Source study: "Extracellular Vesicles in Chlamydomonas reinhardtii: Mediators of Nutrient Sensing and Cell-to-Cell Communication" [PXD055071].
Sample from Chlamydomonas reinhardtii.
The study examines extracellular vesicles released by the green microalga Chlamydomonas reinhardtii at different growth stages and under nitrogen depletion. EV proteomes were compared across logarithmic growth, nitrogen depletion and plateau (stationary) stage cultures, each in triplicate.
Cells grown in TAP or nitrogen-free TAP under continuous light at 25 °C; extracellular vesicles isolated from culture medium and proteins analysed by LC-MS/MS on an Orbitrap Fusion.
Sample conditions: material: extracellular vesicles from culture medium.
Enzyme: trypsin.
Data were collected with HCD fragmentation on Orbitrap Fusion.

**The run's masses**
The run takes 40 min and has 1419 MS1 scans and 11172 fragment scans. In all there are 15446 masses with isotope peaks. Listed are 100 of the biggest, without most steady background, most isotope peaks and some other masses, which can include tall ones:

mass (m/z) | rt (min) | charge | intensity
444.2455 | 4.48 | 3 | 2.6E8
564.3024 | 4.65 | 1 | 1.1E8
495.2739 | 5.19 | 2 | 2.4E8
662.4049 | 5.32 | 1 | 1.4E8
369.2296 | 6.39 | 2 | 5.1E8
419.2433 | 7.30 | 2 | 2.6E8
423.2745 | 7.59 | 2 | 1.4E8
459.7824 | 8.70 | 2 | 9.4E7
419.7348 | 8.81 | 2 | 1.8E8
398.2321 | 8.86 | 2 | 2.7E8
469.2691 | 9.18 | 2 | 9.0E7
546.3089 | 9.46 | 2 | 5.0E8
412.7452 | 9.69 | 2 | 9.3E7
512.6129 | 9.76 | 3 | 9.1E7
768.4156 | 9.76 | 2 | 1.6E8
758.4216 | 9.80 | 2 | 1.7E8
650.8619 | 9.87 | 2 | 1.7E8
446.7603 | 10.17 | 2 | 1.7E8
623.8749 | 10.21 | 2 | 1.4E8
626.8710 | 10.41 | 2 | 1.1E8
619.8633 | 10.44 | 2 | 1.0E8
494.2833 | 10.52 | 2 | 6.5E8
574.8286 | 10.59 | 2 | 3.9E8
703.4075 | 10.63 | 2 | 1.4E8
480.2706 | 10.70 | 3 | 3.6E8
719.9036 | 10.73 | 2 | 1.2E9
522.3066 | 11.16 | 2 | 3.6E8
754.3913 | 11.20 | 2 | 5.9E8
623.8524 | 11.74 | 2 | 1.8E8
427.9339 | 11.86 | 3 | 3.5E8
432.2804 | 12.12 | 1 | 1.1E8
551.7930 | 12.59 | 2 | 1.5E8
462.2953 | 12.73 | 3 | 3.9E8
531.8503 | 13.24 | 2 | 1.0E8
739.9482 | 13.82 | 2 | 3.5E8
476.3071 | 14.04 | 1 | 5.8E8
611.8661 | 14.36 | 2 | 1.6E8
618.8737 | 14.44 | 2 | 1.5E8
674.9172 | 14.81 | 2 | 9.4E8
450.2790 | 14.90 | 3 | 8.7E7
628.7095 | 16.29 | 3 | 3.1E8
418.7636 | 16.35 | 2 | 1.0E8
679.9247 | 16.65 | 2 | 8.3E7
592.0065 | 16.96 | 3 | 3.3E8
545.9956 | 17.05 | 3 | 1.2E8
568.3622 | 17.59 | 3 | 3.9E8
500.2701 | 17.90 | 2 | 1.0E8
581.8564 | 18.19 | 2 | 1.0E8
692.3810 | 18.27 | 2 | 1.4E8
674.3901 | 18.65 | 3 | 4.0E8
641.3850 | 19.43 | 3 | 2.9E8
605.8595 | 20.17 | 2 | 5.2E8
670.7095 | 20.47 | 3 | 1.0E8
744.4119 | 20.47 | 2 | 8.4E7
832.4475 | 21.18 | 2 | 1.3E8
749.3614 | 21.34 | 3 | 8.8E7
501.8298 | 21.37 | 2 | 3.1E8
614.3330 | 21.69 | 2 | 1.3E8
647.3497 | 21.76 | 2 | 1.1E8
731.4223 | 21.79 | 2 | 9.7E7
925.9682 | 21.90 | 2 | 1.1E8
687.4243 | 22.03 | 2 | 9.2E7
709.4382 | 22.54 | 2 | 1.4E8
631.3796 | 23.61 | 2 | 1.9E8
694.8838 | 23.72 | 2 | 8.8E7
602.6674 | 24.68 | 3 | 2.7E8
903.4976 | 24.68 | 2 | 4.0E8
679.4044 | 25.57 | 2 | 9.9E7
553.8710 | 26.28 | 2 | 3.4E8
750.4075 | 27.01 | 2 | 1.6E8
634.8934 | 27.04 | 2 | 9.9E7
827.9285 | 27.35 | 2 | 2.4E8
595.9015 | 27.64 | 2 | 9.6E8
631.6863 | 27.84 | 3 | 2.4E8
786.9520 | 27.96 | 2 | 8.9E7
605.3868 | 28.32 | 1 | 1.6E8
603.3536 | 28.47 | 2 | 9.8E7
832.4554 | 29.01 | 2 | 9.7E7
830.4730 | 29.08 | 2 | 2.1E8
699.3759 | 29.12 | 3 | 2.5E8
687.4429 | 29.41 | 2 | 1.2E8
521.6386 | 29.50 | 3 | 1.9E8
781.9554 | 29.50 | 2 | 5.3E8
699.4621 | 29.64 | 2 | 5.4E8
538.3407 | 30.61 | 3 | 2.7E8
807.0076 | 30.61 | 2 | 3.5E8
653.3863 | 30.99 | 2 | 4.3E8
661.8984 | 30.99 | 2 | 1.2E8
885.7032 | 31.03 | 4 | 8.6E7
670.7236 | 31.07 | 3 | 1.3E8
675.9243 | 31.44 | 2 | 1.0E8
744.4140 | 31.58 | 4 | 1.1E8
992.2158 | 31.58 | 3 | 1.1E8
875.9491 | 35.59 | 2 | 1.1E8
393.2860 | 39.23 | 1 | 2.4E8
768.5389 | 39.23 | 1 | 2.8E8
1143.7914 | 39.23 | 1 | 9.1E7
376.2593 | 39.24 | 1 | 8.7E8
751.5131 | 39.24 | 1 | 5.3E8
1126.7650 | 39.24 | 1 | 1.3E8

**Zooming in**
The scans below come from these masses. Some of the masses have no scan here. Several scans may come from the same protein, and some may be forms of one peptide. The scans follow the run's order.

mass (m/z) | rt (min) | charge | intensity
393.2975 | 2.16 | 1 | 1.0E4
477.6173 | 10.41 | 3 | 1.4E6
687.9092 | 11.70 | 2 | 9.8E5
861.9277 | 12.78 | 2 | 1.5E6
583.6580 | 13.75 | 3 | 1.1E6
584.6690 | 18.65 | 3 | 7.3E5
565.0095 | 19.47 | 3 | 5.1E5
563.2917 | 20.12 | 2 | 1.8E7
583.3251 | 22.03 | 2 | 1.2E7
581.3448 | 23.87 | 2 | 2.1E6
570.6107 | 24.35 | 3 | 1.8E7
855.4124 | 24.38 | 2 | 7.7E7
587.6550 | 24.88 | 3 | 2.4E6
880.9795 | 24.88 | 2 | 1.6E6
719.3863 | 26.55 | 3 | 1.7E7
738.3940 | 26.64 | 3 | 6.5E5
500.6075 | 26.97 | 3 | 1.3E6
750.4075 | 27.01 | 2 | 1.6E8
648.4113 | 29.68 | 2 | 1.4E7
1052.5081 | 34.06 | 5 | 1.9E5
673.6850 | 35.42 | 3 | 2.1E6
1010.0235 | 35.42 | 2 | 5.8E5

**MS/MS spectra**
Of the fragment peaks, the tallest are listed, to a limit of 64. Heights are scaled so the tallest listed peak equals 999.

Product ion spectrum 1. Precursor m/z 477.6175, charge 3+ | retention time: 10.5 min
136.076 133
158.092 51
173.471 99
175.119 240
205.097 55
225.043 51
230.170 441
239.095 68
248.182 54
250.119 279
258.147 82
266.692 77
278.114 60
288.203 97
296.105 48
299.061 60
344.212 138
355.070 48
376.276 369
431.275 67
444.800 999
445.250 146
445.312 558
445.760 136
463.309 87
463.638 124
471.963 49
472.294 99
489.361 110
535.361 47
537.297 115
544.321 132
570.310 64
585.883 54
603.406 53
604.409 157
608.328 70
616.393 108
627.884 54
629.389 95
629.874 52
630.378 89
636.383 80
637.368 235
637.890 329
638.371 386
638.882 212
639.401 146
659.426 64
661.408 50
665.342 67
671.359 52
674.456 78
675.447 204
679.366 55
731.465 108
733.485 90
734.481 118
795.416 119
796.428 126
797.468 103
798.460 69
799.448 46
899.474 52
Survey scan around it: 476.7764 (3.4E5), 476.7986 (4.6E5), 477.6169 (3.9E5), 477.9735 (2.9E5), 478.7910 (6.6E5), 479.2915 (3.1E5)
Identified fragments:
376.28,y1 +K[TMT6plex]
266.69,y2++ +R
431.28,y5++ +TLD
544.32,y7++ +PE
344.21,b1 +[TMT6plex]-N
570.31,b3 +PE
671.36,b4 +T
899.47,b6 +LD
629.39,y3-H2O
630.38,y3-NH3
230.17,whole tag
Peptide candidates:
- [TMT6plex]-NPETLDRK[TMT6plex] (more likely than not)
Source protein: Protein kinase domain-containing protein (CHLRE_12g538300v5, A0A2K3D5B0), if the peptide is right

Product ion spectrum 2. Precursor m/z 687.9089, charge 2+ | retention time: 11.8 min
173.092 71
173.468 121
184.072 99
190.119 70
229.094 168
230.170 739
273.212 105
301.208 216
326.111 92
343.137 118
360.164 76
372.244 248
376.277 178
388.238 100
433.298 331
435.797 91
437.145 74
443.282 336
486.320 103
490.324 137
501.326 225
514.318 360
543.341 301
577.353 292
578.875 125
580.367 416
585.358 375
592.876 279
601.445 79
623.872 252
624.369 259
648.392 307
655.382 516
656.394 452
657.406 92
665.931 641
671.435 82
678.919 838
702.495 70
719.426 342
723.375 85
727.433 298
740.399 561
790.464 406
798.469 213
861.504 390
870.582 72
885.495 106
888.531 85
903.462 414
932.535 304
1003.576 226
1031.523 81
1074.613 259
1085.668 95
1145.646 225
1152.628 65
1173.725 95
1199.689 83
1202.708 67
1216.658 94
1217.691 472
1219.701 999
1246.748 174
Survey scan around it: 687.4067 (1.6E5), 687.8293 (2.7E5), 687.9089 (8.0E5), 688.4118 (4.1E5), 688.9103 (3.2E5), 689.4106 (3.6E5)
Identified fragments:
376.28,y1 +K[TMT6plex]
433.30,y2 +G
490.32,y3 +G
577.35,y4 +S
648.39,y5 +A
719.43,y6 +A
790.46,y7 +A
861.50,y8 +A
932.54,y9 +A
1003.58,y10 +A
1074.61,y11 +A
301.21,b1 +[TMT6plex]-A
372.24,b2 +A
443.28,b3 +A
514.32,b4 +A
585.36,b5 +A
656.39,b6 +A
727.43,b7 +A
798.47,b8 +A
885.50,b9 +S
273.21,a1
230.17,whole tag
Peptide candidates:
- [TMT6plex]-AAAAAAAASGGK[TMT6plex] (almost certain)
Source protein: Protein kinase domain-containing protein (CHLRE_12g538300v5, A0A2K3D5B0)

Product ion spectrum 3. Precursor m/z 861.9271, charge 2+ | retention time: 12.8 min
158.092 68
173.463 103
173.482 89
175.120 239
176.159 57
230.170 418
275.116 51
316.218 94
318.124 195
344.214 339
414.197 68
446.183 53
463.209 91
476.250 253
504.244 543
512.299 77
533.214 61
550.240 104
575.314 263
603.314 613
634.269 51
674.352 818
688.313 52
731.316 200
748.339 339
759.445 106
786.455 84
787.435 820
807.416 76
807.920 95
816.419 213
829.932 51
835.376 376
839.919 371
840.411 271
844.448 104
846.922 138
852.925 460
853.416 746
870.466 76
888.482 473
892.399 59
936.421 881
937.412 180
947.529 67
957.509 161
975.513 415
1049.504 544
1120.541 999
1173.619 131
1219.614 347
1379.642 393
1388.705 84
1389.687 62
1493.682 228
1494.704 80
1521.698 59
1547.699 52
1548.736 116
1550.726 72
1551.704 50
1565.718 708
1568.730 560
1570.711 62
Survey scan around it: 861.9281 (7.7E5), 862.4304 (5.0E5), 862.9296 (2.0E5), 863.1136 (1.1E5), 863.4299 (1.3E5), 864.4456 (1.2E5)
Identified fragments:
175.12,y1 +R
463.21,y4 +GAC[Carbamidomethyl]
550.24,y5 +S
748.34,y7 +PT
835.38,y8 +S
936.42,y9 +T
1049.50,y10 +I
1120.54,y11 +A
1219.61,y12 +V
1379.64,y13 +C[Carbamidomethyl]
344.21,b1 +[TMT6plex]-N
504.24,b2 +C[Carbamidomethyl]
603.31,b3 +V
674.35,b4 +A
787.44,b5 +I
888.48,b6 +T
975.51,b7 +S
1173.62,b9 +PT
1388.71,b12 +SGA
1548.74,b13 +C[Carbamidomethyl]
158.09,y1-NH3
318.12,y2-NH3
446.18,y4-NH3
533.21,y5-NH3
731.32,y7-NH3
870.47,b6-H2O
957.51,b7-H2O
316.22,a1
476.25,a2
575.31,a3
759.45,a5
852.93,precursor-H2O++
853.42,precursor-NH3++
414.20,int PTSGA
230.17,whole tag
Peptide candidates:
- [TMT6plex]-NC[Carbamidomethyl]VAITSPTSGAC[Carbamidomethyl]R (almost certain)
Source protein: Uncharacterized protein (CHLRE_16g668700v5, A0A2K3CUE0)

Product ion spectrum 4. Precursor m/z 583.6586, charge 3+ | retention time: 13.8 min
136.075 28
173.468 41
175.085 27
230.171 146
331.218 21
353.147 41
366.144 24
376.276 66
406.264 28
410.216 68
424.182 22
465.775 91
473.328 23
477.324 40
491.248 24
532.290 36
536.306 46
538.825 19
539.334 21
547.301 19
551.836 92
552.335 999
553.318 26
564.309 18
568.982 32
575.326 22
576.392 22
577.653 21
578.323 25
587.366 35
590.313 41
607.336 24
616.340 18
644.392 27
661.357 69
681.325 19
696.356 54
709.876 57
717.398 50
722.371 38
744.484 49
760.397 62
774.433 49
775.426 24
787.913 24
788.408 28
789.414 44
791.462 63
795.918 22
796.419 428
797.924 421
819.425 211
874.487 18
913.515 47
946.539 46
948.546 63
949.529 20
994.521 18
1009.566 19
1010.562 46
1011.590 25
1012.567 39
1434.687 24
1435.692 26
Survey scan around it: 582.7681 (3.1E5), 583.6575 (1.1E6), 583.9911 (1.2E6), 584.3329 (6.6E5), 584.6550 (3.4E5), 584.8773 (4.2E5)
Identified fragments:
376.28,y1 +K[TMT6plex]
536.31,y2 +C[Carbamidomethyl]
722.37,y4 +GE
819.43,y5 +P
410.22,y5++
709.88,y10++
331.22,b1 +[TMT6plex]-T
491.25,b2 +C[Carbamidomethyl]
590.31,b3 +V
661.36,b4 +A
774.43,b5 +L
465.78,b6++ +R
607.34,b9++ +PGE
913.52,b6-NH3
1010.56,b7-NH3
577.65,precursor-H2O+++
230.17,whole tag
Peptide candidates:
- [TMT6plex]-TC[Carbamidomethyl]VALRPGEC[Carbamidomethyl]K[TMT6plex] (almost certain)
Source protein: Fungal lipase-type domain-containing protein (CHLRE_11g480250v5, A0A2K3D8M6)

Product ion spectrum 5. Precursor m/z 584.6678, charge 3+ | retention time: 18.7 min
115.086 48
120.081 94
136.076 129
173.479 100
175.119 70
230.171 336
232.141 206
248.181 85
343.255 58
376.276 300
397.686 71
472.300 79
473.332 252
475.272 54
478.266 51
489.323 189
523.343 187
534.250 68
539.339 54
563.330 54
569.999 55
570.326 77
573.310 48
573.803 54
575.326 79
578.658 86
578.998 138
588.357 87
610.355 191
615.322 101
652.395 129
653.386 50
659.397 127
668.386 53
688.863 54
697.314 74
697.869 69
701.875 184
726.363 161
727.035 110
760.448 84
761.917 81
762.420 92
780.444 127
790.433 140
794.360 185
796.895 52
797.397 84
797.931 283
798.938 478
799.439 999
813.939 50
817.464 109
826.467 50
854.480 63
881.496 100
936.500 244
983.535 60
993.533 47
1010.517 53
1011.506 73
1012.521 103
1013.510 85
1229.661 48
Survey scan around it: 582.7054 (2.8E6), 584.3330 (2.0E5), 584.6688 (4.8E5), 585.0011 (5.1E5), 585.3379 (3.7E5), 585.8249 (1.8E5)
Identified fragments:
376.28,y1 +K[TMT6plex]
523.34,y2 +F
652.40,y3 +E
780.44,y4 +Q
881.50,y5 +T
1229.66,b9
615.32,b9++
688.86,b10++ +F
610.36,b4-NH3
854.48,b6-NH3
478.27,b7-NH3++
578.66,precursor-H2O+++
579.00,precursor-NH3+++
120.08,Imm-F
230.17,whole tag
Peptide candidates:
- [TMT6plex]-SRPGPFTQEFK[TMT6plex] (highly likely)
Source protein: Uncharacterized protein (CHLRE_08g364000v5, A0A2K3DGQ3)

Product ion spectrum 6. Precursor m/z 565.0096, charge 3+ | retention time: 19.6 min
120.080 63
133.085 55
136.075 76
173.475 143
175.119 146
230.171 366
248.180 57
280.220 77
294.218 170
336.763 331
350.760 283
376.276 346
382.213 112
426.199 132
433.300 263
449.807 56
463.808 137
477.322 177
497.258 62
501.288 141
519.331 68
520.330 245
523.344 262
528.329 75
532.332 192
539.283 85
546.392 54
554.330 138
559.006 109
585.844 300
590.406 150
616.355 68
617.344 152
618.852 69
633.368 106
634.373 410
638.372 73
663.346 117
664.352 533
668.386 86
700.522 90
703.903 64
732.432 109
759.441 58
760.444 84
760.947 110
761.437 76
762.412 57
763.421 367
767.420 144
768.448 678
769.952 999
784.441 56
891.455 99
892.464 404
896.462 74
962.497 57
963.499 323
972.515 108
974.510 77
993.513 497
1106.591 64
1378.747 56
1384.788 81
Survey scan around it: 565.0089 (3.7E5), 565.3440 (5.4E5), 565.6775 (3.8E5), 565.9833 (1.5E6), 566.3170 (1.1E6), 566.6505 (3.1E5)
Identified fragments:
376.28,y1 +K[TMT6plex]
523.34,y2 +F
638.37,y3 +D
767.42,y4 +E
896.46,y5 +E
993.51,y6 +P
497.26,y6++
1106.59,y7 +I
294.22,b1++ +[TMT6plex]-K[TMT6plex]
350.76,b2++ +I
463.81,b4++ +PE
528.33,b5++ +E
585.84,b6++ +D
559.01,precursor-H2O+++
120.08,Imm-F
230.17,whole tag
Peptide candidates:
- [TMT6plex]-K[TMT6plex]IPEEDFK[TMT6plex] (almost certain)
Source protein: peptidylprolyl isomerase (CHLRE_17g733250v5, A8JC71)

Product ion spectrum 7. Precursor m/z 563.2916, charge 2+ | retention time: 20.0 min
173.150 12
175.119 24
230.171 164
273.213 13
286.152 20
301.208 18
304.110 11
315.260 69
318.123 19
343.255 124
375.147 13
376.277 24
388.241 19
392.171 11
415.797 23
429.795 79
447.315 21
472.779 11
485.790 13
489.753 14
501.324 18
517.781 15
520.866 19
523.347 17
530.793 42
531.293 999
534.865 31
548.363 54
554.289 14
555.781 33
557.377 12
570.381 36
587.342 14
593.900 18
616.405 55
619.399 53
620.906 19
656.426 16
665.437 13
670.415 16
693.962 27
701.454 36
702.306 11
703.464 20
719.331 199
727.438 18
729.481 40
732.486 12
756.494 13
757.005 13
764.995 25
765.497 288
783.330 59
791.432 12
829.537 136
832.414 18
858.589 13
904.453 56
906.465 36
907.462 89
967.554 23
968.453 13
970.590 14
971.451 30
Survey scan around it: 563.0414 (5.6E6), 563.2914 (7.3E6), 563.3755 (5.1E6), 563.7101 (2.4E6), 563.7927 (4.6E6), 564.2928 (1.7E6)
Identified fragments:
175.12,y1 +R
392.17,y3 +GC[Carbamidomethyl]
783.33,y6 +PM[Oxidation]F
343.26,b1 +[TMT6plex]-L
587.34,b3 +PM[Oxidation]
791.43,b5 +FG
318.12,y2-NH3
375.15,y3-NH3
719.33,y6-CH4SO
523.35,b3-CH4SO
670.42,b4-CH4SO
727.44,b5-CH4SO
315.26,a1
531.29,precursor-CH4SO++
554.29,precursor-H2O++
230.17,whole tag
Peptide candidates:
- [TMT6plex]-LPM[Oxidation]FGC[Carbamidomethyl]R (highly likely)
Source protein: Ribulose bisphosphate carboxylase small subunit, chloroplastic 1 (RBCS1, P00873) (or a close relative)

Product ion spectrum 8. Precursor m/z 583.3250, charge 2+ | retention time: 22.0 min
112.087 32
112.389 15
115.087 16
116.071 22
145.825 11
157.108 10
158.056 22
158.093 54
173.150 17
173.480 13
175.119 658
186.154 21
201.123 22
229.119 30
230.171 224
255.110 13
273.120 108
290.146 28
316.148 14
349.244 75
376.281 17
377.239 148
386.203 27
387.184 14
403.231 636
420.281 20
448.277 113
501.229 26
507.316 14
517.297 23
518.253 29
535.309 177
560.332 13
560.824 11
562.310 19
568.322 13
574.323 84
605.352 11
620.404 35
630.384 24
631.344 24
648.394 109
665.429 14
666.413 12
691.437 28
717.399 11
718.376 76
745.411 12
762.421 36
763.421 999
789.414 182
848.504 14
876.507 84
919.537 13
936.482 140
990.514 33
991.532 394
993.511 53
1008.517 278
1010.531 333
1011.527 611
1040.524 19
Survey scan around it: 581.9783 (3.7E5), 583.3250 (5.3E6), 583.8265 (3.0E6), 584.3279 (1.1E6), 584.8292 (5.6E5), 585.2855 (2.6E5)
Identified fragments:
175.12,y1 +R
290.15,y2 +D
403.23,y3 +I
518.25,y4 +D
631.34,y5 +I
718.38,y6 +S
789.41,y7 +A
377.24,b1 +[TMT6plex]-F
448.28,b2 +A
535.31,b3 +S
648.39,b4 +I
763.42,b5 +D
876.51,b6 +I
991.53,b7 +D
157.11,y1-H2O
158.09,y1-NH3
273.12,y2-NH3
386.20,y3-NH3
501.23,y4-NH3
517.30,b3-H2O
630.38,b4-H2O
745.41,b5-H2O
349.24,a1
420.28,a2
507.32,a3
848.50,a6
574.32,precursor-H2O++
201.12,int SI
229.12,int ID
112.09,Imm-R-NH3
230.17,whole tag
Peptide candidates:
- [TMT6plex]-FASIDIDR (almost certain)
Source protein: EF-hand domain-containing protein (CHLRE_03g200050v5, A8IXR0)

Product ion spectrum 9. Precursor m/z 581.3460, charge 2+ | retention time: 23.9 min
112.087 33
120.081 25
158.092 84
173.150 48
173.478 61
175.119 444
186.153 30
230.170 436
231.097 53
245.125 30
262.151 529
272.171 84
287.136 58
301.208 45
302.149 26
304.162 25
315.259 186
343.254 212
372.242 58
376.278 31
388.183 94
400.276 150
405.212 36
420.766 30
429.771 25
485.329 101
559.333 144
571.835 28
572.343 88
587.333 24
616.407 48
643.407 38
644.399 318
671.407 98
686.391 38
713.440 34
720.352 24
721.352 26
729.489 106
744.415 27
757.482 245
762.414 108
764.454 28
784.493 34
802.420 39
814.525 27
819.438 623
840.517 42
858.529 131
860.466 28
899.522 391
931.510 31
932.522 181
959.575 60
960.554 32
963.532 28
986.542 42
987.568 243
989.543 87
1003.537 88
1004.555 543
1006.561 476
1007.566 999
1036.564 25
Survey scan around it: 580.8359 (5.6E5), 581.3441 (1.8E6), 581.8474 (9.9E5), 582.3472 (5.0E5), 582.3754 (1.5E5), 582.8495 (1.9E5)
Identified fragments:
175.12,y1 +R
304.16,y2 +E
405.21,y3 +T
762.41,y6 +PFI
819.44,y7 +G
343.25,b1 +[TMT6plex]-I
400.28,b2 +G
644.40,b4 +PF
757.48,b5 +I
858.53,b6 +T
987.57,b7 +E
158.09,y1-NH3
287.14,y2-NH3
388.18,y3-NH3
840.52,b6-H2O
315.26,a1
616.41,a4
729.49,a5
959.58,a7
572.34,precursor-H2O++
302.15,int GPF
112.09,Imm-R-NH3
120.08,Imm-F
230.17,whole tag
Peptide candidates:
- [TMT6plex]-IGPFITER (almost certain)
Source protein: Chloroplast nucleosome assembly protein-like (cnapl, A2BCY1)

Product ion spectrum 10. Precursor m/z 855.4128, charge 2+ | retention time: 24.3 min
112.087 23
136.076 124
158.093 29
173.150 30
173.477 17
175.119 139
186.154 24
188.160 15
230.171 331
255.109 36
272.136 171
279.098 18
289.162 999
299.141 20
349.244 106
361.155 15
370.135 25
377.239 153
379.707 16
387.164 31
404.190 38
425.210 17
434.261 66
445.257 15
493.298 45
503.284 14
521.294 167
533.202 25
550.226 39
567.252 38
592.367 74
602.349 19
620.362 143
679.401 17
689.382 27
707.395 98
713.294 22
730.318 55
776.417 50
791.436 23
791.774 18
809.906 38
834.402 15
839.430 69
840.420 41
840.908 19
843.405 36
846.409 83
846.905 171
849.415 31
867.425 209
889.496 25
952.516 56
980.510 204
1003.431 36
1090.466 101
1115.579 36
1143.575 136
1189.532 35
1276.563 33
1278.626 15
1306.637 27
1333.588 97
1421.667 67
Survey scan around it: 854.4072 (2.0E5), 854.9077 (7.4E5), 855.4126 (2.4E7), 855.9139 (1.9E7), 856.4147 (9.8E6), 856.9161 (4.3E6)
Identified fragments:
175.12,y1 +R
289.16,y2 +N
404.19,y3 +D
567.25,y4 +Y
730.32,y5 +Y
843.41,y6 +L
1003.43,y7 +C[Carbamidomethyl]
1090.47,y8 +S
1189.53,y9 +V
1276.56,y10 +S
1333.59,y11 +G
377.24,b1 +[TMT6plex]-F
434.26,b2 +G
521.29,b3 +S
620.36,b4 +V
707.40,b5 +S
867.43,b6 +C[Carbamidomethyl]
980.51,b7 +L
1143.58,b8 +Y
1306.64,b9 +Y
1421.67,b10 +D
158.09,y1-NH3
272.14,y2-NH3
387.16,y3-NH3
550.23,y4-NH3
713.29,y5-NH3
503.28,b3-H2O
602.35,b4-H2O
689.38,b5-H2O
849.42,b6-H2O
349.24,a1
493.30,a3
592.37,a4
679.40,a5
839.43,a6
952.52,a7
1115.58,a8
846.41,precursor-H2O++
846.91,precursor-NH3++
279.10,int YD
361.16,int SC[Carbamidomethyl]L
112.09,Imm-R-NH3
136.08,Imm-Y
230.17,whole tag
Peptide candidates:
- [TMT6plex]-FGSVSC[Carbamidomethyl]LYYDNR (almost certain)
Source protein: Ribulose bisphosphate carboxylase small subunit, chloroplastic 1 (RBCS1, P00873) (or a close relative)

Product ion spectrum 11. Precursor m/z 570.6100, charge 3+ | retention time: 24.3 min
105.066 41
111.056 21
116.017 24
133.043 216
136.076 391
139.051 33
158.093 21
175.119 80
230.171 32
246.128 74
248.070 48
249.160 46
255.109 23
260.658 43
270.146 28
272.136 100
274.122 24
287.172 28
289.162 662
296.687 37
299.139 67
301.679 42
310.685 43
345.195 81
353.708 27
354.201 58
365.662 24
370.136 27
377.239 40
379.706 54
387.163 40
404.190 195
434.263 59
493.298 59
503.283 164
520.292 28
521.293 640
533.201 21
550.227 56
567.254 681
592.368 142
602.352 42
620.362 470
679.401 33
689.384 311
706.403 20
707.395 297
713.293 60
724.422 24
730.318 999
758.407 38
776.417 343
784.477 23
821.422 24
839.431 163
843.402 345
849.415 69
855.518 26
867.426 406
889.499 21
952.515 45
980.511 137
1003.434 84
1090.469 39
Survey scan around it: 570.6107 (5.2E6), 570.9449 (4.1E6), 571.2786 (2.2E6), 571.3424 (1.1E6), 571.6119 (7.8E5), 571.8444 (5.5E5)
Same neutral mass as scan 10, in a different charge state and at about the same time. The peaks in common include scan 10's y1, y2, y3, y4, y5, y6, y7 and y8.
Identified fragments:
175.12,y1 +R
289.16,y2 +N
404.19,y3 +D
567.25,y4 +Y
730.32,y5 +Y
365.66,y5++
843.40,y6 +L
1003.43,y7 +C[Carbamidomethyl]
1090.47,y8 +S
377.24,b1 +[TMT6plex]-F
434.26,b2 +G
521.29,b3 +S
620.36,b4 +V
707.40,b5 +S
867.43,b6 +C[Carbamidomethyl]
980.51,b7 +L
158.09,y1-NH3
272.14,y2-NH3
387.16,y3-NH3
550.23,y4-NH3
713.29,y5-NH3
503.28,b3-H2O
602.35,b4-H2O
689.38,b5-H2O
849.42,b6-H2O
493.30,a3
592.37,a4
679.40,a5
839.43,a6
952.52,a7
246.13,int C[Carbamidomethyl]L-CO
248.07,int SC[Carbamidomethyl]
274.12,int C[Carbamidomethyl]L
133.04,Imm-C(cam)
136.08,Imm-Y
230.17,whole tag
Peptide candidates:
- [TMT6plex]-FGSVSC[Carbamidomethyl]LYYDNR (almost certain)
Source protein: Ribulose bisphosphate carboxylase small subunit, chloroplastic 1 (RBCS1, P00873) (or a close relative)

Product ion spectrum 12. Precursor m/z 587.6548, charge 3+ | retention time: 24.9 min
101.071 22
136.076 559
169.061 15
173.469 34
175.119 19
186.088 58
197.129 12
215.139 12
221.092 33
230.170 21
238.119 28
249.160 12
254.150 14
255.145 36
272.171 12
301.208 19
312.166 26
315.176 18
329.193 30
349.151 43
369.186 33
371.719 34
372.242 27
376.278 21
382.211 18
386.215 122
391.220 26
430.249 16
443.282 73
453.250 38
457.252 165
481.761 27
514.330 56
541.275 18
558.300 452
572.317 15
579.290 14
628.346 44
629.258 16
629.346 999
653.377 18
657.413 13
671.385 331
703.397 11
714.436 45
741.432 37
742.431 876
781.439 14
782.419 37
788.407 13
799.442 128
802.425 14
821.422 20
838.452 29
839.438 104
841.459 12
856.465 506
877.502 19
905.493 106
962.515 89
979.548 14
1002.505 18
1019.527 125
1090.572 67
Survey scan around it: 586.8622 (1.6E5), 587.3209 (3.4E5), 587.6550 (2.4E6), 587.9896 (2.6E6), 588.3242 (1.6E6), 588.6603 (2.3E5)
Identified fragments:
175.12,y1 +R
272.17,y2 +P
329.19,y3 +G
386.22,y4 +G
457.25,y5 +A
558.30,y6 +T
671.39,y7 +L
799.44,y8 +Q
856.47,y9 +G
1019.53,y10 +Y
301.21,b1 +[TMT6plex]-A
372.24,b2 +A
443.28,b3 +A
629.35,b5 +AD
742.43,b6 +L
905.49,b7 +Y
962.52,b8 +G
1090.57,b9 +Q
255.15,y2-NH3
312.17,y3-NH3
369.19,y4-NH3
541.28,y6-NH3
653.38,y7-H2O
781.44,y8-H2O
782.42,y8-NH3
391.22,y8-H2O++
838.45,y9-H2O
839.44,y9-NH3
1002.51,y10-NH3
714.44,a6
877.50,a7
186.09,int GQ
197.13,int LT-H2O
215.14,int LT
221.09,int YG
349.15,int YGQ
101.07,Imm-Q
136.08,Imm-Y
230.17,whole tag
Peptide candidates:
- [TMT6plex]-AAAADLYGQLTAGGPR (almost certain)
Source protein: Acyl-coenzyme A oxidase (CHLRE_16g687350v5, A0A2K3CUM5)

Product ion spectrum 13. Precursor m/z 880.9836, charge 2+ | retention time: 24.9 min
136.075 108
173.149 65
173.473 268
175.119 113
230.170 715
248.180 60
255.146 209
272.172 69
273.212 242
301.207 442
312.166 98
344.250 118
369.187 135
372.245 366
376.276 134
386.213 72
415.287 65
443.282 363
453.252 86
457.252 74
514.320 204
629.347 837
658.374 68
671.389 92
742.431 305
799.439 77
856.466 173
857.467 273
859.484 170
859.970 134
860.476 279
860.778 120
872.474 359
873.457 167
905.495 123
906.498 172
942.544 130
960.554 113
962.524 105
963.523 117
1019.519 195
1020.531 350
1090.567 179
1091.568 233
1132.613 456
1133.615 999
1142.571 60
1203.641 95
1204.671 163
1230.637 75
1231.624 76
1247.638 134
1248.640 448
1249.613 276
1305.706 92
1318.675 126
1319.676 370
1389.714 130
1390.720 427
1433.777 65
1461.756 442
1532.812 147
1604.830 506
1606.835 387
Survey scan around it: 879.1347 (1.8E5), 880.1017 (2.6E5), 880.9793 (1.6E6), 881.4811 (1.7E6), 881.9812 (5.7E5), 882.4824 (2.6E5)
The same neutral mass as scan 12, in a different charge state and at about the same time. The peaks in common include that scan's y1, y2, y4, y5, y7, y8, y9 and y10.
Identified fragments:
175.12,y1 +R
272.17,y2 +P
386.21,y4 +GG
457.25,y5 +A
671.39,y7 +LT
799.44,y8 +Q
856.47,y9 +G
1019.52,y10 +Y
1132.61,y11 +L
1247.64,y12 +D
1318.68,y13 +A
1389.71,y14 +A
301.21,b1 +[TMT6plex]-A
372.25,b2 +A
443.28,b3 +A
514.32,b4 +A
629.35,b5 +D
742.43,b6 +L
905.50,b7 +Y
962.52,b8 +G
1090.57,b9 +Q
255.15,y2-NH3
312.17,y3-NH3
369.19,y4-NH3
273.21,a1
344.25,a2
415.29,a3
872.47,precursor-NH3++
136.08,Imm-Y
230.17,whole tag
963.52,b8 M+1
1091.57,b9 M+1
Peptide candidates:
- [TMT6plex]-AAAADLYGQLTAGGPR (almost certain)
Source protein: Acyl-coenzyme A oxidase (CHLRE_16g687350v5, A0A2K3CUM5)

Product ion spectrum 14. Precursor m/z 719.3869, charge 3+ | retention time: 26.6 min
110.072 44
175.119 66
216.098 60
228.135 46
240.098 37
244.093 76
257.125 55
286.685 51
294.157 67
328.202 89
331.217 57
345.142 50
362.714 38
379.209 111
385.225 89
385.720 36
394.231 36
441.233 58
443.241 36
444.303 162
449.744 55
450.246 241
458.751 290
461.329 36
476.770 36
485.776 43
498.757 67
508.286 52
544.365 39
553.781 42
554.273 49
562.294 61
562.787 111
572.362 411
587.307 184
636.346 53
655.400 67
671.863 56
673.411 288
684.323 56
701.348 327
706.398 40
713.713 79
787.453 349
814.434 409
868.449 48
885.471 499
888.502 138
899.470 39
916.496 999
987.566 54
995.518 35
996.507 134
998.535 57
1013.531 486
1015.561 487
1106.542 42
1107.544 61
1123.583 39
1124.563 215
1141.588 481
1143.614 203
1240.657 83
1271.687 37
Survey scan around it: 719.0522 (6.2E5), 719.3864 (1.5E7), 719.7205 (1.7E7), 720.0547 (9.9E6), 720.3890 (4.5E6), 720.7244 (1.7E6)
Identified fragments:
175.12,y1 +R
379.21,y3 +GF
450.25,y4 +A
587.31,y5 +H
294.16,y5++
701.35,y6 +N
814.43,y7 +L
885.47,y8 +A
443.24,y8++
1013.53,y9 +Q
1141.59,y10 +Q
1240.66,y11 +V
331.22,b1 +[TMT6plex]-T
444.30,b2 +L
572.36,b3 +Q
673.41,b4 +T
787.45,b5 +N
916.50,b6 +E
1015.56,b7 +V
1143.61,b8 +Q
1271.69,b9 +Q
684.32,y6-NH3
868.45,y8-NH3
996.51,y9-NH3
498.76,y9-NH3++
1124.56,y10-NH3
562.79,y10-NH3++
655.40,b4-H2O
899.47,b6-NH3
998.54,b7-NH3
544.37,a3
888.50,a6
987.57,a7
713.71,precursor-NH3+++
216.10,int TN
228.14,int VQ
244.09,int NE
257.13,int QQ
345.14,int TNE
110.07,Imm-H
Peptide candidates:
- [TMT6plex]-TLQTNEVQQALNHAGFR (almost certain)
Source protein: EF-hand domain-containing protein (CHLRE_03g200050v5, A8IXR0)

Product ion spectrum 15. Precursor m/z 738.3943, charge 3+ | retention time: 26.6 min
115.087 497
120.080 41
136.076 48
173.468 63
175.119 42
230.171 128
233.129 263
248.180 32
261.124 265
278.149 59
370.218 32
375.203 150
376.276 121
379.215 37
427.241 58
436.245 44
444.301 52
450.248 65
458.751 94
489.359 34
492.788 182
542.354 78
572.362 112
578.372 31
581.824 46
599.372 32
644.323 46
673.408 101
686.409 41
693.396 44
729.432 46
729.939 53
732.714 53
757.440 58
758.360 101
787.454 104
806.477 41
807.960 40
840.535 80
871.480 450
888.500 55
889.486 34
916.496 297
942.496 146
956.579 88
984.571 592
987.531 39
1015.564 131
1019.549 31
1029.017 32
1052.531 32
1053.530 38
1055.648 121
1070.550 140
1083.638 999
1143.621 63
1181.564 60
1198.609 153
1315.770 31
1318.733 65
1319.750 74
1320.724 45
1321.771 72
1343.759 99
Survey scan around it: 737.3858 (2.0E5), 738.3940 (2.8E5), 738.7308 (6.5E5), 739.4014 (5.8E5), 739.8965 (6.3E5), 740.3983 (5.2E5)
Compared with scan 14, this peptide measures about 57.02 Da heavier. Shared peaks include scan 14's b4, b5, b6, b7, b8, y1, y3 and y4. Moved by the same mass: scan 14's y5 to 644.32, y8 to 942.50, y9 to 1070.55, y10 to 1198.61.
Identified fragments:
175.12,y1 +R
379.22,y3 +GF
450.25,y4 +A
644.32,y5 +H[Carbamidomethyl]
942.50,y8 +ALN
1070.55,y9 +Q
1198.61,y10 +Q
444.30,b2 +[TMT6plex]-TL
572.36,b3 +Q
673.41,b4 +T
787.45,b5 +N
916.50,b6 +E
1015.56,b7 +V
1143.62,b8 +Q
1053.53,y9-NH3
888.50,a6
732.71,precursor-NH3+++
120.08,Imm-F
230.17,whole tag
Peptide candidates:
- [TMT6plex]-TLQTNEVQQALNH[Carbamidomethyl]AGFR (more likely than not)
Source protein: EF-hand domain-containing protein (CHLRE_03g200050v5, A8IXR0), if the peptide is right

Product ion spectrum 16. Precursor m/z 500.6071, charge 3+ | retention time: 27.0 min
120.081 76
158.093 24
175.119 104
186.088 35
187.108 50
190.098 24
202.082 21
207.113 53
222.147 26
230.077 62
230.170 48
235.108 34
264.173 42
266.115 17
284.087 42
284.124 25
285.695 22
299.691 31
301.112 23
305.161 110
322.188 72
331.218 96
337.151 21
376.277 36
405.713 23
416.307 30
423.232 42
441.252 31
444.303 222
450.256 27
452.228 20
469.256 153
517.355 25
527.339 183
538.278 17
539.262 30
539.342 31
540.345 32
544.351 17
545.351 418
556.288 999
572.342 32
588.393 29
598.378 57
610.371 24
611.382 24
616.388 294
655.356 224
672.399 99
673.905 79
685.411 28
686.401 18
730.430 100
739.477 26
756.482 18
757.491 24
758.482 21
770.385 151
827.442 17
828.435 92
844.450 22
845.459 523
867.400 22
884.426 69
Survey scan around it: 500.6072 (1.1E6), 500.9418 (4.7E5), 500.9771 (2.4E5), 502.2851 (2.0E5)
Identified fragments:
175.12,y1 +R
322.19,y2 +F
469.26,y3 +F
556.29,y4 +S
655.36,y5 +V
770.39,y6 +D
884.43,y7 +N
331.22,b1 +[TMT6plex]-T
444.30,b2 +L
545.35,b3 +T
616.39,b4 +A
730.43,b5 +N
845.46,b6 +D
158.09,y1-NH3
305.16,y2-NH3
452.23,y3-NH3
538.28,y4-H2O
539.26,y4-NH3
867.40,y7-NH3
527.34,b3-H2O
598.38,b4-H2O
827.44,b6-H2O
828.44,b6-NH3
416.31,a2
517.36,a3
588.39,a4
186.09,int AN
187.11,int VS
202.08,int ND-CO
207.11,int SF-CO
230.08,int ND
235.11,int SF
301.11,int AND
120.08,Imm-F
230.17,whole tag
Peptide candidates:
- [TMT6plex]-TLTANDVSFFR (almost certain)
Source protein: Pherophorin domain-containing protein (CHLRE_12g551552v5, A0A2K3D739)

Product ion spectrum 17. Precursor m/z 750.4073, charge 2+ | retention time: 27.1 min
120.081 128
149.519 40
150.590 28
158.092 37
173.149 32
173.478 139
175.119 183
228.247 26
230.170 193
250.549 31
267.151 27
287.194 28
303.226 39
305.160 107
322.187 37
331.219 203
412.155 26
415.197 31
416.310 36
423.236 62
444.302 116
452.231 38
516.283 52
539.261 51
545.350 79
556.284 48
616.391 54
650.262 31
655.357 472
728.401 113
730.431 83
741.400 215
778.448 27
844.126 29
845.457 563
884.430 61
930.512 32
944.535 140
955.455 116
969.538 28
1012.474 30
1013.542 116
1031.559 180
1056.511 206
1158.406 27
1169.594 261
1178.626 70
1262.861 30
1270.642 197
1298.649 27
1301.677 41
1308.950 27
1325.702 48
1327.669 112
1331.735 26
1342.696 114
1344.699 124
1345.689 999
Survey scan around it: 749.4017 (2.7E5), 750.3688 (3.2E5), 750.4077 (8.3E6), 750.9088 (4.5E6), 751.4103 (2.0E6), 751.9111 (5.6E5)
Same neutral mass as scan 16, in a different charge state and at about the same time. The peaks in common include that scan's b4, b5, b6, y1, y2, y4, y5 and y7.
Identified fragments:
175.12,y1 +R
322.19,y2 +F
556.28,y4 +SF
655.36,y5 +V
884.43,y7 +ND
1056.51,y9 +TA
1169.59,y10 +L
331.22,b1 +[TMT6plex]-T
444.30,b2 +L
545.35,b3 +T
616.39,b4 +A
730.43,b5 +N
845.46,b6 +D
1031.56,b8 +VS
1178.63,b9 +F
1325.70,b10 +F
158.09,y1-NH3
305.16,y2-NH3
452.23,y3-NH3
539.26,y4-NH3
1013.54,b8-H2O
303.23,a1
416.31,a2
741.40,precursor-H2O++
120.08,Imm-F
230.17,whole tag
Peptide candidates:
- [TMT6plex]-TLTANDVSFFR (almost certain)
Source protein: Pherophorin domain-containing protein (CHLRE_12g551552v5, A0A2K3D739)

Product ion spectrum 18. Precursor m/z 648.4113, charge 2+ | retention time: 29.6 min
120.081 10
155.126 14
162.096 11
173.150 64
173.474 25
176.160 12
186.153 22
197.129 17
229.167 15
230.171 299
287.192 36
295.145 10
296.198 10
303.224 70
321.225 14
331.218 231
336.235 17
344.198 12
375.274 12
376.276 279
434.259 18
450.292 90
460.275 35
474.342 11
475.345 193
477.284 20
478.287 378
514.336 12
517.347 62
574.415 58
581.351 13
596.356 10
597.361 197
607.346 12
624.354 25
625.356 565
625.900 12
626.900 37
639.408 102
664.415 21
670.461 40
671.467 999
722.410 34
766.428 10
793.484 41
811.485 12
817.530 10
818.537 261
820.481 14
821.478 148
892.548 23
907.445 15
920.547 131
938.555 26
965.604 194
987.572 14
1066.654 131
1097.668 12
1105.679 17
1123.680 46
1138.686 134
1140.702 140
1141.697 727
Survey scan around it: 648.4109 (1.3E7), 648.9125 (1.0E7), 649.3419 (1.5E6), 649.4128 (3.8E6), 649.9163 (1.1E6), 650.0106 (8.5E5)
Identified fragments:
376.28,y1 +K[TMT6plex]
475.35,y2 +V
574.42,y3 +V
671.47,y4 +P
336.24,y4++
818.54,y5 +F
965.60,y6 +F
331.22,b1 +[TMT6plex]-T
478.29,b2 +F
625.36,b3 +F
722.41,b4 +P
821.48,b5 +V
920.55,b6 +V
460.28,b2-H2O
607.35,b3-H2O
303.22,a1
450.29,a2
597.36,a3
793.48,a5
892.55,a6
639.41,precursor-H2O++
197.13,int PV
295.15,int FF
296.20,int PVV
344.20,int FPV
120.08,Imm-F
230.17,whole tag
Peptide candidates:
- [TMT6plex]-TFFPVVK[TMT6plex] (almost certain)
Source protein: Pherophorin domain-containing protein (CHLRE_12g551552v5, A0A2K3D739)

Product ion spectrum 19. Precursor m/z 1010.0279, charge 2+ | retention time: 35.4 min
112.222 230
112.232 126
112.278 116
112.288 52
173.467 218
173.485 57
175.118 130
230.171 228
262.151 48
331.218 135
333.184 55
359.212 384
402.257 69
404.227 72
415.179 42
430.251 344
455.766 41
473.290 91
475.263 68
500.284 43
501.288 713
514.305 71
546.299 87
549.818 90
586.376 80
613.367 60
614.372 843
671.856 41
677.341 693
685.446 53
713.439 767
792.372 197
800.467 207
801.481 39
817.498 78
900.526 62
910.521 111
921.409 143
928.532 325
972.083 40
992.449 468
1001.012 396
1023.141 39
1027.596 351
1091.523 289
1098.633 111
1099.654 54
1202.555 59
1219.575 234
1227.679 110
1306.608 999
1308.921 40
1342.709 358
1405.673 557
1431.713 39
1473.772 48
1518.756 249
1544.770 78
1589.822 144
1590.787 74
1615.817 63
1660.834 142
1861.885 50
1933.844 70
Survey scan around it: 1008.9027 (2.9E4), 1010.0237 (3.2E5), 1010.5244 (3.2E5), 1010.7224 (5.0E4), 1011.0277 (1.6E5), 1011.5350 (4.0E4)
Identified fragments:
175.12,y1 +R
262.15,y2 +S
333.18,y3 +A
404.23,y4 +A
475.26,y5 +A
546.30,y6 +A
677.34,y7 +M
792.37,y8 +D
921.41,y9 +E
992.45,y10 +A
1091.52,y11 +V
1219.58,y12 +Q
1306.61,y13 +S
1405.67,y14 +V
1518.76,y15 +L
1660.83,y17 +AA
359.21,b1 +[TMT6plex]-E
430.25,b2 +A
501.29,b3 +A
614.37,b4 +L
713.44,b5 +V
800.47,b6 +S
928.53,b7 +Q
1027.60,b8 +V
1098.63,b9 +A
1227.68,b10 +E
1342.71,b11 +D
1544.77,b13 +MA
1615.82,b14 +A
1202.56,y12-NH3
910.52,b7-H2O
331.22,a1
402.26,a2
473.29,a3
586.38,a4
685.45,a5
1001.01,precursor-H2O++
230.17,whole tag
Peptide candidates:
- [TMT6plex]-EAALVSQVAEDMAAAASR (almost certain)
Source protein: Acyl-coenzyme A oxidase (CHLRE_16g687350v5, A0A2K3CUM5)

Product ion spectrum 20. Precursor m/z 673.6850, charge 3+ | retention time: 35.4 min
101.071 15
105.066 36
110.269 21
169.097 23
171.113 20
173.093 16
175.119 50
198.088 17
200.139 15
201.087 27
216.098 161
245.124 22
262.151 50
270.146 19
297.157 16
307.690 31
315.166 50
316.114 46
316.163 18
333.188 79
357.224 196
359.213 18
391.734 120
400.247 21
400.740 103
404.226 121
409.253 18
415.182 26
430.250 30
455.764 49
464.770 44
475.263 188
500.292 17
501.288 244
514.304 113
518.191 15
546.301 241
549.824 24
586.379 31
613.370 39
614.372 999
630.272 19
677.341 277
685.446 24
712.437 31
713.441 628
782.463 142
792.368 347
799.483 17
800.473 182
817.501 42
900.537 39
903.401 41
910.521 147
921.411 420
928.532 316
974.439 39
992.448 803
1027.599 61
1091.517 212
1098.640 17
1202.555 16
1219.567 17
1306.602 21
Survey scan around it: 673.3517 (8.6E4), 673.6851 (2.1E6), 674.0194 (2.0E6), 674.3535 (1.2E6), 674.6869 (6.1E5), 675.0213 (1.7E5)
The same neutral mass as scan 19, at another charge and at about the same time. Shared peaks include scan 19's y6, y7, y8, y9, y10, y11, y12 and y13.
Identified fragments:
175.12,y1 +R
262.15,y2 +S
333.19,y3 +A
404.23,y4 +A
475.26,y5 +A
546.30,y6 +A
677.34,y7 +M
792.37,y8 +D
921.41,y9 +E
992.45,y10 +A
1091.52,y11 +V
1219.57,y12 +Q
1306.60,y13 +S
359.21,b1 +[TMT6plex]-E
430.25,b2 +A
501.29,b3 +A
614.37,b4 +L
713.44,b5 +V
800.47,b6 +S
928.53,b7 +Q
1027.60,b8 +V
1098.64,b9 +A
245.12,y2-NH3
316.16,y3-NH3
903.40,y9-H2O
974.44,y10-H2O
1202.56,y12-NH3
782.46,b6-H2O
910.52,b7-H2O
586.38,a4
685.45,a5
900.54,a7
171.11,int VA
173.09,int AE-CO
198.09,int SQ-H2O
201.09,int AE
216.10,int SQ
297.16,int VSQ-H2O
315.17,int VSQ
316.11,int AED
415.18,int VAED
101.07,Imm-Q
Peptide candidates:
- [TMT6plex]-EAALVSQVAEDMAAAASR (almost certain)
Source protein: Acyl-coenzyme A oxidase (CHLRE_16g687350v5, A0A2K3CUM5)

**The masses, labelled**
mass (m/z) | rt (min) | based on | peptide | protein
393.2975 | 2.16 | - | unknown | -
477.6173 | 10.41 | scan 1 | [TMT6plex]-NPETLDRK[TMT6plex] (uncertain) | Protein kinase domain-containing protein (A0A2K3D5B0), if the peptide is right
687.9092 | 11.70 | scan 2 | [TMT6plex]-AAAAAAAASGGK[TMT6plex] | Protein kinase domain-containing protein (A0A2K3D5B0)
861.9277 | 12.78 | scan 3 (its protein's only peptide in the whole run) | [TMT6plex]-NC[Carbamidomethyl]VAITSPTSGAC[Carbamidomethyl]R | Uncharacterized protein (A0A2K3CUE0) (rests on one peptide)
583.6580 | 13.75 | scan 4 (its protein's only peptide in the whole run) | [TMT6plex]-TC[Carbamidomethyl]VALRPGEC[Carbamidomethyl]K[TMT6plex] | Fungal lipase-type domain-containing protein (A0A2K3D8M6) (rests on one peptide)
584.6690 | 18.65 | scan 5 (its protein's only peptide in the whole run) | [TMT6plex]-SRPGPFTQEFK[TMT6plex] | Uncharacterized protein (A0A2K3DGQ3) (rests on one peptide)
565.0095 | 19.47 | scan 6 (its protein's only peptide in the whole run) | [TMT6plex]-K[TMT6plex]IPEEDFK[TMT6plex] | peptidylprolyl isomerase (A8JC71) (rests on one peptide)
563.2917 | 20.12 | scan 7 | [TMT6plex]-LPM[Oxidation]FGC[Carbamidomethyl]R | RBCS1 (or a close relative)
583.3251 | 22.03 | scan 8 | [TMT6plex]-FASIDIDR | EF-hand domain-containing protein (A8IXR0)
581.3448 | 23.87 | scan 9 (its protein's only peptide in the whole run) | [TMT6plex]-IGPFITER | cnapl (rests on one peptide)
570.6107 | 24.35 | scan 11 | [TMT6plex]-FGSVSC[Carbamidomethyl]LYYDNR | RBCS1 (or a close relative)
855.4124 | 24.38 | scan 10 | [TMT6plex]-FGSVSC[Carbamidomethyl]LYYDNR | RBCS1 (or a close relative)
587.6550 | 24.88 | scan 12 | [TMT6plex]-AAAADLYGQLTAGGPR | Acyl-coenzyme A oxidase (A0A2K3CUM5)
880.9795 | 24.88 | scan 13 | [TMT6plex]-AAAADLYGQLTAGGPR | Acyl-coenzyme A oxidase (A0A2K3CUM5)
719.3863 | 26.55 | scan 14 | [TMT6plex]-TLQTNEVQQALNHAGFR | EF-hand domain-containing protein (A8IXR0)
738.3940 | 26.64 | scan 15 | [TMT6plex]-TLQTNEVQQALNH[Carbamidomethyl]AGFR (uncertain) | EF-hand domain-containing protein (A8IXR0), if the peptide is right
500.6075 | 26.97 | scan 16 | [TMT6plex]-TLTANDVSFFR | Pherophorin domain-containing protein (A0A2K3D739)
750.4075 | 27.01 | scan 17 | [TMT6plex]-TLTANDVSFFR | Pherophorin domain-containing protein (A0A2K3D739)
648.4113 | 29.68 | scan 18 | [TMT6plex]-TFFPVVK[TMT6plex] | Pherophorin domain-containing protein (A0A2K3D739)
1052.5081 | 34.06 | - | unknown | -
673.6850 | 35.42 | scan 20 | [TMT6plex]-EAALVSQVAEDMAAAASR | Acyl-coenzyme A oxidase (A0A2K3CUM5)
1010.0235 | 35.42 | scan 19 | [TMT6plex]-EAALVSQVAEDMAAAASR | Acyl-coenzyme A oxidase (A0A2K3CUM5)

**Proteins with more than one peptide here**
- Scans 7, 10 and 11: 2 peptides of Ribulose bisphosphate carboxylase small subunit, chloroplastic 1 (RBCS1, P00873). These scans cover residues 105-116 and 123-129 of its 185 residues. Each could also come from a close relative.
- Scans 8 and 14: 2 peptides of EF-hand domain-containing protein (CHLRE_03g200050v5, A8IXR0). These scans cover residues 8-15 and 84-100 of its 166 residues. Scan 15 may belong here too.
- Scans 12, 13, 19 and 20: 2 peptides of Acyl-coenzyme A oxidase (CHLRE_16g687350v5, A0A2K3CUM5). These scans cover residues 484-501 and 589-604 of its 632 residues.
- Scans 16, 17 and 18: 2 peptides of Pherophorin domain-containing protein (CHLRE_12g551552v5, A0A2K3D739). These scans cover residues 205-215 and 425-431 of its 713 residues.